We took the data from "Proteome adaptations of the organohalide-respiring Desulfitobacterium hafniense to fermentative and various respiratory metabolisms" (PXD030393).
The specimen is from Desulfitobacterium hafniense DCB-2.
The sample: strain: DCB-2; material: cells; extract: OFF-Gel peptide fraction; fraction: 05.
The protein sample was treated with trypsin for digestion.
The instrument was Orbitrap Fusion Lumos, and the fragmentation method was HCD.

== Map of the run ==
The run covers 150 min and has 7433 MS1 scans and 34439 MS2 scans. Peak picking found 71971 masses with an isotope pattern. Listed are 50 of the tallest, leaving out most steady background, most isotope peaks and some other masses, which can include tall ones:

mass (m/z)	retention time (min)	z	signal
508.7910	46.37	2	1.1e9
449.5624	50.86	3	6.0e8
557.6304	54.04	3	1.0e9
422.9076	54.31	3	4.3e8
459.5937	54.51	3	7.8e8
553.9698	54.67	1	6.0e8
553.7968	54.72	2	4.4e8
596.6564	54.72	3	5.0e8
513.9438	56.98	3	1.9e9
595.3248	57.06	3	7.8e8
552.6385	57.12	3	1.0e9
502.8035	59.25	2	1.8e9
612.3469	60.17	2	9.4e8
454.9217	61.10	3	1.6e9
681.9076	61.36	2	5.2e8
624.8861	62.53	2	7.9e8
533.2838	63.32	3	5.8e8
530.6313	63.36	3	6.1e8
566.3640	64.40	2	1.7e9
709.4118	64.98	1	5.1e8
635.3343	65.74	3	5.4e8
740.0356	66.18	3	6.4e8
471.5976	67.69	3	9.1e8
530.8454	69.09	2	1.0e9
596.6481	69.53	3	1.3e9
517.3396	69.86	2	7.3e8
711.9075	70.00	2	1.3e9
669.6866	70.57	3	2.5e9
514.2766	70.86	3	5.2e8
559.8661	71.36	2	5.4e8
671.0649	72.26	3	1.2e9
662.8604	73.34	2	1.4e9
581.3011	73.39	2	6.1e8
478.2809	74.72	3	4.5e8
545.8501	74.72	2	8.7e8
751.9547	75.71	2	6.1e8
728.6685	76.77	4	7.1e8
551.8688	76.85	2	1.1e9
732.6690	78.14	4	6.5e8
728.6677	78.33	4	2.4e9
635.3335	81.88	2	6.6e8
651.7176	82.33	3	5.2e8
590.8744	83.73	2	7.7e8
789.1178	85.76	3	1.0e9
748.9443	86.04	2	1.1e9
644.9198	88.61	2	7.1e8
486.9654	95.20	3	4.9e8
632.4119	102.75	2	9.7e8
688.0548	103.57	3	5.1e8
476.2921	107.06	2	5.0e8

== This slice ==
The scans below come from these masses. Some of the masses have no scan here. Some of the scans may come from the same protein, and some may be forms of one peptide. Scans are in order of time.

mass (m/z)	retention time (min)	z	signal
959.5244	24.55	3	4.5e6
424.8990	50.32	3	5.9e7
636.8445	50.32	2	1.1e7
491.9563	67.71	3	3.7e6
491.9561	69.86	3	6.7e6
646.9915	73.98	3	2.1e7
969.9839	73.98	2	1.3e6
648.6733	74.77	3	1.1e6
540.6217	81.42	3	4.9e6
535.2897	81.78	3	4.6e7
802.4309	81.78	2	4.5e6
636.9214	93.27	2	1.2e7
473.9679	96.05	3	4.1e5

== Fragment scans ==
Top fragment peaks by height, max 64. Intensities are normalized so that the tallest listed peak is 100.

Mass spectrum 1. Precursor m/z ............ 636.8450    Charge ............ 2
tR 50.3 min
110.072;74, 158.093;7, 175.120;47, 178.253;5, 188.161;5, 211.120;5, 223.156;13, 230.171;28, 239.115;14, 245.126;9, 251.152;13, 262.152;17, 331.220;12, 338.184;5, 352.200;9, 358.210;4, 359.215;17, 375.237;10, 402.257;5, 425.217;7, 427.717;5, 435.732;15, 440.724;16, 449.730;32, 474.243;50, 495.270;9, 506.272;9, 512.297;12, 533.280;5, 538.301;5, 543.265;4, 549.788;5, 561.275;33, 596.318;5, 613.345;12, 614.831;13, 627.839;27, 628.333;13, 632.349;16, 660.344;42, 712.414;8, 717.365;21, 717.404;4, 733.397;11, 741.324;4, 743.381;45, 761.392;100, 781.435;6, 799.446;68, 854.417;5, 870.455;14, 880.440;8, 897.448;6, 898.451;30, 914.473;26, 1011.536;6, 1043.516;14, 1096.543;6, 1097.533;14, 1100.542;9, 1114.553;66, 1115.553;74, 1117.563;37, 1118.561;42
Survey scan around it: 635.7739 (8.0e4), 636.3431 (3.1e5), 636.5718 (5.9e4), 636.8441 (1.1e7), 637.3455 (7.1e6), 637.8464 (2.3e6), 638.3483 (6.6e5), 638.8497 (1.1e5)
Fragment annotation: 175.12 [y1]; 262.15 [y2]; 375.24 [y3]; 512.30 [y4]; 613.35 [y5]; 712.41 [y6]; 799.45 [y7]; 914.47 [y8]; 359.22 [b1]; 474.24 [b2]; 561.28 [b3]; 660.34 [b4]; 761.39 [b5]; 898.45 [b6]; 449.73 [b6(2+)]; 1011.54 [b7]; 506.27 [b7(2+)]; 549.79 [b8(2+)]; 158.09 [y1-NH3]; 245.13 [y2-NH3]; 358.21 [y3-NH3]; 495.27 [y4-NH3]; 596.32 [y5-NH3]; 781.44 [y7-H2O]; 897.45 [y8-NH3]; 543.27 [b3-H2O]; 743.38 [b5-H2O]; 880.44 [b6-H2O]; 440.72 [b6-H2O(2+)]; 331.22 [a1]; 533.28 [a3]; 632.35 [a4]; 733.40 [a5]; 870.46 [a6]; 627.84 [parent-H2O(2+)]; 628.33 [parent-NH3(2+)]; 211.12 [internal TH-CO]; 223.16 [internal HI-CO]; 239.12 [internal TH]; 251.15 [internal HI]; 338.18 [internal VTH]; 352.20 [internal THI]; 425.22 [internal SVTH]; 110.07 [imm H]; 230.17 [whole tag]
Candidate peptides: {"(tmt)-EDSVTHISR": "high"}

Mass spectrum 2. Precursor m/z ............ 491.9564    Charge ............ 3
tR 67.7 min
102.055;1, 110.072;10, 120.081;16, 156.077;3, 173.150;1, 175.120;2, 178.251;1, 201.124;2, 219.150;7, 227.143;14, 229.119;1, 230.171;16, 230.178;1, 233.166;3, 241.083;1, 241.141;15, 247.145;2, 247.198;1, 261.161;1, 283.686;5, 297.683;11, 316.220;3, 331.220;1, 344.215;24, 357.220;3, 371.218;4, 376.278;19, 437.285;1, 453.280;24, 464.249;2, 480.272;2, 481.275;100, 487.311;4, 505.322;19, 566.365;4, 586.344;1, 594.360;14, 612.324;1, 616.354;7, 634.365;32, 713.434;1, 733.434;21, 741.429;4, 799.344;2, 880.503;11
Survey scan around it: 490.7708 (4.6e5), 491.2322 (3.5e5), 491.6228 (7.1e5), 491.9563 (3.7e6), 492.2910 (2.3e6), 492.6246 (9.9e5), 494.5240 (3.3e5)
Fragment annotation: 376.28 [y1]; 505.32 [y2]; 634.37 [y3]; 733.43 [y4]; 880.50 [y5]; 344.22 [b1]; 481.28 [b2]; 241.14 [b2(2+)]; 594.36 [b3]; 297.68 [b3(2+)]; 741.43 [b4]; 371.22 [b4(2+)]; 487.31 [y2-H2O]; 616.35 [y3-H2O]; 464.25 [b2-NH3]; 316.22 [a1]; 453.28 [a2]; 566.37 [a3]; 713.43 [a4]; 201.12 [internal VQ(deam)-CO]; 219.15 [internal FV-CO]; 229.12 [internal VQ(deam)]; 233.17 [internal IF-CO]; 247.15 [internal FV]; 261.16 [internal IF]; 102.06 [imm E]; 110.07 [imm H]; 120.08 [imm F]; 230.17 [whole tag]
Candidate peptides: {"(tmt)-NHIFVQ(deam)EK(tmt)": "high"}

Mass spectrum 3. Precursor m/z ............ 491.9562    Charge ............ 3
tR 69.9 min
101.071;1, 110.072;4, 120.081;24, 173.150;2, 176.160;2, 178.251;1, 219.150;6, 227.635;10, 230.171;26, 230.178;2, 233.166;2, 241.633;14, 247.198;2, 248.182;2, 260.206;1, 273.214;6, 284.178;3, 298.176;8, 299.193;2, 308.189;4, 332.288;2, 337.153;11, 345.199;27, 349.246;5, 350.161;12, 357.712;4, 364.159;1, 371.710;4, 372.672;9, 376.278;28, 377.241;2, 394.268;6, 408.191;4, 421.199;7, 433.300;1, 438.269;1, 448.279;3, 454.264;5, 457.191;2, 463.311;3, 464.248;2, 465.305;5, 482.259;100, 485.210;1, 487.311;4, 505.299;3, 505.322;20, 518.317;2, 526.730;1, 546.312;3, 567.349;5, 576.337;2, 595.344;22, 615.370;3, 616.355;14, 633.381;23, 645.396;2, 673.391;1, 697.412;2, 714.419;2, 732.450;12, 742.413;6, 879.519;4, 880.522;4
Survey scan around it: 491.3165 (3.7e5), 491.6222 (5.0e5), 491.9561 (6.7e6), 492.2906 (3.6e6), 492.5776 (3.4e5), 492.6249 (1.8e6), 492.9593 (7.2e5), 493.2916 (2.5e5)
Fragment annotation: 376.28 [y1]; 505.32 [y2]; 633.38 [y3]; 732.45 [y4]; 879.52 [y5]; 345.20 [b1]; 482.26 [b2]; 241.63 [b2(2+)]; 595.34 [b3]; 298.18 [b3(2+)]; 742.41 [b4]; 371.71 [b4(2+)]; 487.31 [y2-H2O]; 615.37 [y3-H2O]; 616.36 [y3-NH3]; 308.19 [y3-H2O(2+)]; 464.25 [b2-H2O]; 454.26 [a2]; 567.35 [a3]; 714.42 [a4]; 101.07 [imm Q]; 110.07 [imm H]; 120.08 [imm F]; 230.17 [whole tag]; 880.52 [y5 M+1]
Candidate peptides: {"(tmt)-N(deam)HIFVQEK(tmt)": "high"}

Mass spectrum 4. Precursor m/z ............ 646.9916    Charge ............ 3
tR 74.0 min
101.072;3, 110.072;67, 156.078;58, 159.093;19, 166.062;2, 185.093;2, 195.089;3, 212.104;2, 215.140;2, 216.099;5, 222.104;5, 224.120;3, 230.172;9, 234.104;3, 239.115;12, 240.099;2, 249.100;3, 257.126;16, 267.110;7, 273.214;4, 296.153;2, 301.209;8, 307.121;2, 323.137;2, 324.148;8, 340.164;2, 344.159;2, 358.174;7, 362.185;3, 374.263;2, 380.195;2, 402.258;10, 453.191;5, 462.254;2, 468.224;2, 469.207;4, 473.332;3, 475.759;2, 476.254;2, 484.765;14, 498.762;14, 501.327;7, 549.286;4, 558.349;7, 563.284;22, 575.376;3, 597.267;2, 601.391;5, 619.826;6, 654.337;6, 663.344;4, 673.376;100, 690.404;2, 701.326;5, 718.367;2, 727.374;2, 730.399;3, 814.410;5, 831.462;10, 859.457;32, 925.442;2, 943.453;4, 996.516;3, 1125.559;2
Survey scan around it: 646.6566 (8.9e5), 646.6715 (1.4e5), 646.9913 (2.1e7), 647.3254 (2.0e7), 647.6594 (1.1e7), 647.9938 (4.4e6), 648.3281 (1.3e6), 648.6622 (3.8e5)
Fragment annotation: 156.08 [y1]; 257.13 [y2]; 358.17 [y3]; 701.33 [y6]; 814.41 [y7]; 943.45 [y8]; 301.21 [b1]; 402.26 [b2]; 501.33 [b3]; 558.35 [b4]; 673.38 [b5]; 859.46 [b6]; 996.52 [b7]; 498.76 [b7(2+)]; 1125.56 [b8]; 563.28 [b8(2+)]; 619.83 [b9(2+)]; 663.34 [b10(2+)]; 727.37 [b11(2+)]; 239.12 [y2-H2O]; 340.16 [y3-H2O]; 468.22 [y4-H2O]; 469.21 [y4-NH3]; 597.27 [y5-NH3]; 925.44 [y8-H2O]; 654.34 [b10-H2O(2+)]; 718.37 [b11-H2O(2+)]; 273.21 [a1]; 374.26 [a2]; 473.33 [a3]; 831.46 [a6]; 216.10 [internal SQ]; 249.10 [internal HE-H2O]; 267.11 [internal HE]; 296.15 [internal WH-CO]; 324.15 [internal WH]; 344.16 [internal SQQ]; 362.19 [internal HEL-H2O]; 380.20 [internal HEL]; 453.19 [internal WHE]; 101.07 [imm Q]; 110.07 [imm H]; 159.09 [imm W]; 230.17 [whole tag]
Candidate peptides: {"(tmt)-ATVGDWHELSQQTTH": "high"}

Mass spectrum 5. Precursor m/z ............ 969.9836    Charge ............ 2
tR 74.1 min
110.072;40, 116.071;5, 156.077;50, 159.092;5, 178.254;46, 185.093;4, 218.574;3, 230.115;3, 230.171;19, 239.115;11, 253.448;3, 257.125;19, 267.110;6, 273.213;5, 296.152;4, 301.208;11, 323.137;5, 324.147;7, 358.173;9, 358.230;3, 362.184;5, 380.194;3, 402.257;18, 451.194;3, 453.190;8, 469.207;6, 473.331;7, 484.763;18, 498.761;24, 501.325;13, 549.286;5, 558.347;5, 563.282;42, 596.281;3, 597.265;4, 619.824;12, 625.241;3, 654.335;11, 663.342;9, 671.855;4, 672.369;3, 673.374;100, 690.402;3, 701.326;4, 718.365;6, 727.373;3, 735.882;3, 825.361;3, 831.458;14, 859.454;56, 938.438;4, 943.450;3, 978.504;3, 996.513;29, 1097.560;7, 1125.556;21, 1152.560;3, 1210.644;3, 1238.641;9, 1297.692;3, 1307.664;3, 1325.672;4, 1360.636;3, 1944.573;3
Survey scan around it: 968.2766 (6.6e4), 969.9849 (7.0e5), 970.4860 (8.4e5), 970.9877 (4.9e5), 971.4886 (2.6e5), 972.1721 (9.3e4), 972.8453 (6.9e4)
Same neutral mass as scan 4, in a different charge state and at about the same time. The peaks in common include scan 4's b9(2+), b10(2+), b11(2+), y1, y2, y3, y6 and y8.
Fragment annotation: 156.08 [y1]; 257.13 [y2]; 358.17 [y3]; 701.33 [y6]; 943.45 [y8]; 301.21 [b1]; 402.26 [b2]; 501.33 [b3]; 558.35 [b4]; 673.37 [b5]; 859.45 [b6]; 996.51 [b7]; 498.76 [b7(2+)]; 1125.56 [b8]; 563.28 [b8(2+)]; 1238.64 [b9]; 619.82 [b9(2+)]; 1325.67 [b10]; 663.34 [b10(2+)]; 727.37 [b11(2+)]; 239.12 [y2-H2O]; 469.21 [y4-NH3]; 596.28 [y5-H2O]; 597.27 [y5-NH3]; 978.50 [b7-H2O]; 1307.66 [b10-H2O]; 654.34 [b10-H2O(2+)]; 718.37 [b11-H2O(2+)]; 273.21 [a1]; 473.33 [a3]; 831.46 [a6]; 1097.56 [a8]; 1210.64 [a9]; 230.12 [internal QT]; 267.11 [internal HE]; 296.15 [internal WH-CO]; 324.15 [internal WH]; 362.18 [internal HEL-H2O]; 380.19 [internal HEL]; 453.19 [internal WHE]; 110.07 [imm H]; 159.09 [imm W]; 230.17 [whole tag]
Candidate peptides: {"(tmt)-ATVGDWHELSQQTTH": "high"}

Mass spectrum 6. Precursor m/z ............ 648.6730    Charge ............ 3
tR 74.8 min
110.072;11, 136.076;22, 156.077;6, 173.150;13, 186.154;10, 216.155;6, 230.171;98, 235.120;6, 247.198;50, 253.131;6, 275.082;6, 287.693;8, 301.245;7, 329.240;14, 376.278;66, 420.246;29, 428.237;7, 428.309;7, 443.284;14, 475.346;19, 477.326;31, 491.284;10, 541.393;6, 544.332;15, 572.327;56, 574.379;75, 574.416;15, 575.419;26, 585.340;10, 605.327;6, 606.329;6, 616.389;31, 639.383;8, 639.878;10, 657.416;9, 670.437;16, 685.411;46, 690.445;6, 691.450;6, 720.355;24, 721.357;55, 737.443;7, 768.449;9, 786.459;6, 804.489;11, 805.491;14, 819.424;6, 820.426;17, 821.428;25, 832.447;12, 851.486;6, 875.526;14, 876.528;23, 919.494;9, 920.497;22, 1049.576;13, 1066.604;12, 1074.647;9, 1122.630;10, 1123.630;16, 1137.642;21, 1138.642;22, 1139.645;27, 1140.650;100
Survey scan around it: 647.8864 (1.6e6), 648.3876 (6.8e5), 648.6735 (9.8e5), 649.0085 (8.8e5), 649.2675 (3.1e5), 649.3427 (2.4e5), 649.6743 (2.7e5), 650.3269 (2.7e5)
Fragment annotation: 376.28 [y1]; 477.33 [y2]; 574.38 [y3]; 287.69 [y3(2+)]; 737.44 [y4]; 851.49 [y5]; 329.24 [b1]; 443.28 [b2]; 572.33 [b3]; 685.41 [b4]; 832.45 [b5]; 768.45 [b5-CH4SO]; 301.25 [a1]; 544.33 [a3]; 657.42 [a4]; 136.08 [imm Y]; 230.17 [whole tag]
Candidate peptides: {"(tmt)-VNEIM(ox)TC(cam)NYPTK(tmt)": "high"}

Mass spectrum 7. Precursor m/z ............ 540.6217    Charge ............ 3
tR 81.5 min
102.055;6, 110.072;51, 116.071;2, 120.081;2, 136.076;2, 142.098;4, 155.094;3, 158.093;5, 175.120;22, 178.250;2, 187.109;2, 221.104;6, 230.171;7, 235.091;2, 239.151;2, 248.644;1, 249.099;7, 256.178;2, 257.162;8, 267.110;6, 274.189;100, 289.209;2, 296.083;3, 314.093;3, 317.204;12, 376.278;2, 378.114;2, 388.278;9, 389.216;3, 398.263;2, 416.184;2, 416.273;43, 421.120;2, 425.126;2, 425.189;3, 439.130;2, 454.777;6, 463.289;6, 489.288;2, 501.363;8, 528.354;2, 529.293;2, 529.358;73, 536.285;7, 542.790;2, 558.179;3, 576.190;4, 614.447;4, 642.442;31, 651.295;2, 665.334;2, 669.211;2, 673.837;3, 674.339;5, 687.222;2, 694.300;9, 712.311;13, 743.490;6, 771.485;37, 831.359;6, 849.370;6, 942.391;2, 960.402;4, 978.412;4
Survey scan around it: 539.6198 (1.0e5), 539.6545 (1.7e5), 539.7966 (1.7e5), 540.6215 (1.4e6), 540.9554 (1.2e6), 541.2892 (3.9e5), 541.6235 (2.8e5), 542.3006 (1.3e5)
Fragment annotation: 175.12 [y1]; 274.19 [y2]; 389.22 [y3]; 536.29 [y4]; 849.37 [y6]; 425.19 [y6(2+)]; 978.41 [y7]; 317.20 [b1]; 416.27 [b2]; 529.36 [b3]; 642.44 [b4]; 771.49 [b5]; 542.79 [b7(2+)]; 673.84 [b9(2+)]; 158.09 [y1-NH3]; 256.18 [y2-H2O]; 257.16 [y2-NH3]; 831.36 [y6-H2O]; 416.18 [y6-H2O(2+)]; 960.40 [y7-H2O]; 398.26 [b2-H2O]; 289.21 [a1]; 388.28 [a2]; 501.36 [a3]; 614.45 [a4]; 743.49 [a5]; 314.09 [internal H(ox)C(cam)]; 576.19 [internal H(ox)C(cam)FD]; 102.06 [imm E]; 110.07 [imm H]; 120.08 [imm F]; 230.17 [whole tag]
Candidate peptides: {"(tmt)-SVLIEH(ox)C(cam)FDVR": "low"}

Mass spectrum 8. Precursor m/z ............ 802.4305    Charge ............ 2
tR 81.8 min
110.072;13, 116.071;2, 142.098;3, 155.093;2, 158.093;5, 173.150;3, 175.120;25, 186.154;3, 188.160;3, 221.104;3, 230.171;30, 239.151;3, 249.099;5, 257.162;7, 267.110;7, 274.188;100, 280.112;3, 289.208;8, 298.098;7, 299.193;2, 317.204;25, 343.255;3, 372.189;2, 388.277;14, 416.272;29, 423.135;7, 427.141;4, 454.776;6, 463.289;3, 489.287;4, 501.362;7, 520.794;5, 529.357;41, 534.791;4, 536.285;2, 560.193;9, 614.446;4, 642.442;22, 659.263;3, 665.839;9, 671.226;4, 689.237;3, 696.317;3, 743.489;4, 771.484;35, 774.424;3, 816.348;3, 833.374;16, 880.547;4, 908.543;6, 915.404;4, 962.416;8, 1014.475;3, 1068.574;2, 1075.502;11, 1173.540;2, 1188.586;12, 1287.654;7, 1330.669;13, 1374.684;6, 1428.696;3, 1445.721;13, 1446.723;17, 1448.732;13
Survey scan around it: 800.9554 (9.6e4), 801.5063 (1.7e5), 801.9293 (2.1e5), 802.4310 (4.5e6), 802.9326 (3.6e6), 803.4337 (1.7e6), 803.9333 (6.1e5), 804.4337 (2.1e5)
Fragment annotation: 175.12 [y1]; 274.19 [y2]; 536.29 [y4]; 696.32 [y5]; 833.37 [y6]; 962.42 [y7]; 1075.50 [y8]; 1188.59 [y9]; 1287.65 [y10]; 317.20 [b1]; 416.27 [b2]; 529.36 [b3]; 642.44 [b4]; 771.48 [b5]; 908.54 [b6]; 454.78 [b6(2+)]; 1068.57 [b7]; 534.79 [b7(2+)]; 1330.67 [b9]; 665.84 [b9(2+)]; 158.09 [y1-NH3]; 257.16 [y2-NH3]; 372.19 [y3-NH3]; 816.35 [y6-NH3]; 289.21 [a1]; 388.28 [a2]; 501.36 [a3]; 614.45 [a4]; 743.49 [a5]; 880.55 [a6]; 249.10 [internal EH-H2O]; 267.11 [internal EH]; 298.10 [internal HC(cam)]; 423.14 [internal C(cam)FD]; 427.14 [internal EHC(cam)]; 560.19 [internal HC(cam)FD]; 110.07 [imm H]; 230.17 [whole tag]
Candidate peptides: {"(tmt)-SVLIEHC(cam)FDVR": "high"}

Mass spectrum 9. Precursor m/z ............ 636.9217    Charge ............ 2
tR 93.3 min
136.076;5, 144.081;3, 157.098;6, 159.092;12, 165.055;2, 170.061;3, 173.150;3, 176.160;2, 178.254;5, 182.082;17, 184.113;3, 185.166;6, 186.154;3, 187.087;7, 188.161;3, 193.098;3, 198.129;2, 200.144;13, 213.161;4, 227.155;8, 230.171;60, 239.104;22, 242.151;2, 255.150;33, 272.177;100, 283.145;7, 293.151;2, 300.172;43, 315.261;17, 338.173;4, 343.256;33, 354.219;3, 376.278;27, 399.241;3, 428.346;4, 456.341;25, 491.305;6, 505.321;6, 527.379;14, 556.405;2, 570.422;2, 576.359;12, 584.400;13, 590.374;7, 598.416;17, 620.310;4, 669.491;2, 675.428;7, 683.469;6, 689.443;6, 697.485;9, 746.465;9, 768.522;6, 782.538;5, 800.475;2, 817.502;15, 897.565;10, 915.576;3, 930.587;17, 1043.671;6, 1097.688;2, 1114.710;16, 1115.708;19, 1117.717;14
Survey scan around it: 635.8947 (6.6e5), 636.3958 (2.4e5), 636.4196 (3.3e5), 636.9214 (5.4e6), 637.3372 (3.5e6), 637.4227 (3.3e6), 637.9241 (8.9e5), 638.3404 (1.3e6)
Fragment annotation: 376.28 [y1]; 505.32 [y2]; 576.36 [y3]; 675.43 [y4]; 746.47 [y5]; 817.50 [y6]; 930.59 [y7]; 343.26 [b1]; 456.34 [b2]; 527.38 [b3]; 598.42 [b4]; 697.49 [b5]; 768.52 [b6]; 897.57 [b7]; 800.48 [y6-NH3]; 315.26 [a1]; 428.35 [a2]; 570.42 [a4]; 669.49 [a5]; 242.15 [internal AAV]; 230.17 [whole tag]
Candidate peptides: {"(tmt)-LLAAVAEK(tmt)": "high"}

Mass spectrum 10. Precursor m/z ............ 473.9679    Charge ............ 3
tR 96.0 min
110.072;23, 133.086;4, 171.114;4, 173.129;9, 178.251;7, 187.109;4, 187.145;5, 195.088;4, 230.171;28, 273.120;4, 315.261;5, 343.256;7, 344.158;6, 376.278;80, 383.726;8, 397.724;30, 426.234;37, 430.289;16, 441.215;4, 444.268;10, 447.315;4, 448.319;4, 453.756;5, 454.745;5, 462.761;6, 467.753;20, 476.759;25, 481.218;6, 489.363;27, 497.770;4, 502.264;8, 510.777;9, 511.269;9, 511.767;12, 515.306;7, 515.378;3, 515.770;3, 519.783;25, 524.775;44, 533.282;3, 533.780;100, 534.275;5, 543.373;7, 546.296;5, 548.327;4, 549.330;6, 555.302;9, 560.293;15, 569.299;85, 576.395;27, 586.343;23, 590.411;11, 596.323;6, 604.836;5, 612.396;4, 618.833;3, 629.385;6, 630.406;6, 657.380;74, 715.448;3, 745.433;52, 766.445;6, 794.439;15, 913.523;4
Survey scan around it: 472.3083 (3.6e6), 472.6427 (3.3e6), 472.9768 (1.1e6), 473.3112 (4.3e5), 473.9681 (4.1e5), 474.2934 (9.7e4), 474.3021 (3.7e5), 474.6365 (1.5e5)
Fragment annotation: 376.28 [y1]; 489.36 [y2]; 576.40 [y3]; 343.26 [b1]; 430.29 [b2]; 543.37 [b3]; 630.41 [b4]; 745.43 [b5]; 612.40 [b4-H2O]; 913.52 [b7-H2O]; 315.26 [a1]; 515.38 [a3]; 230.17 [whole tag]
Candidate peptides: {"(tmt)-ISLSDVSIK(tmt)": "high"}

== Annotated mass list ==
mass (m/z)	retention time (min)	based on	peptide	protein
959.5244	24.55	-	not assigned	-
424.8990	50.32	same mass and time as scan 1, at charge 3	(tmt)-EDSVTHISR	Putative signal transduction protein with CBS and DRTGG domains (B8FTK3)
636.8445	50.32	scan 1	(tmt)-EDSVTHISR	Putative signal transduction protein with CBS and DRTGG domains (B8FTK3)
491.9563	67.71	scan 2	(tmt)-NHIFVQ(deam)EK(tmt)	CRISPR-associated protein, CT1132 family (B8FSG4)
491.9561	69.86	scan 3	(tmt)-N(deam)HIFVQEK(tmt)	CRISPR-associated protein, CT1132 family (B8FSG4)
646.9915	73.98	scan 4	(tmt)-ATVGDWHELSQQTTH	Putative signal transduction protein with CBS and DRTGG domains (B8FTK3)
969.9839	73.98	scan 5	(tmt)-ATVGDWHELSQQTTH	Putative signal transduction protein with CBS and DRTGG domains (B8FTK3)
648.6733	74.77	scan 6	(tmt)-VNEIM(ox)TC(cam)NYPTK(tmt)	dTDP-4-dehydrorhamnose reductase (B8FVR8)
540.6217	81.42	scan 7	(tmt)-SVLIEH(ox)C(cam)FDVR (only a guess)	CRISPR-associated protein, CT1132 family (B8FSG4), if the peptide is right
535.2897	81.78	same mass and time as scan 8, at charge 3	(tmt)-SVLIEHC(cam)FDVR	CRISPR-associated protein, CT1132 family (B8FSG4)
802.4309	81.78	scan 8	(tmt)-SVLIEHC(cam)FDVR	CRISPR-associated protein, CT1132 family (B8FSG4)
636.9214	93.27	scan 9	(tmt)-LLAAVAEK(tmt)	CRISPR-associated protein, CT1132 family (B8FSG4)
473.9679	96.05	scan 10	(tmt)-ISLSDVSIK(tmt)	CRISPR-associated protein, CT1132 family (B8FSG4)

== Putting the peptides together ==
- Scans 1, 4 and 5: 2 peptides of Putative signal transduction protein with CBS and DRTGG domains (Dhaf_2409, B8FTK3). These scans cover residues 207-221 and 265-273 of its 437 residues.
- Scans 2, 3, 8, 9 and 10: 4 peptides of CRISPR-associated protein, CT1132 family (Dhaf_3938, B8FSG4). These scans cover residues 38-46, 66-73, 106-116 and 280-287 of its 316 residues. Scan 7 may belong here too.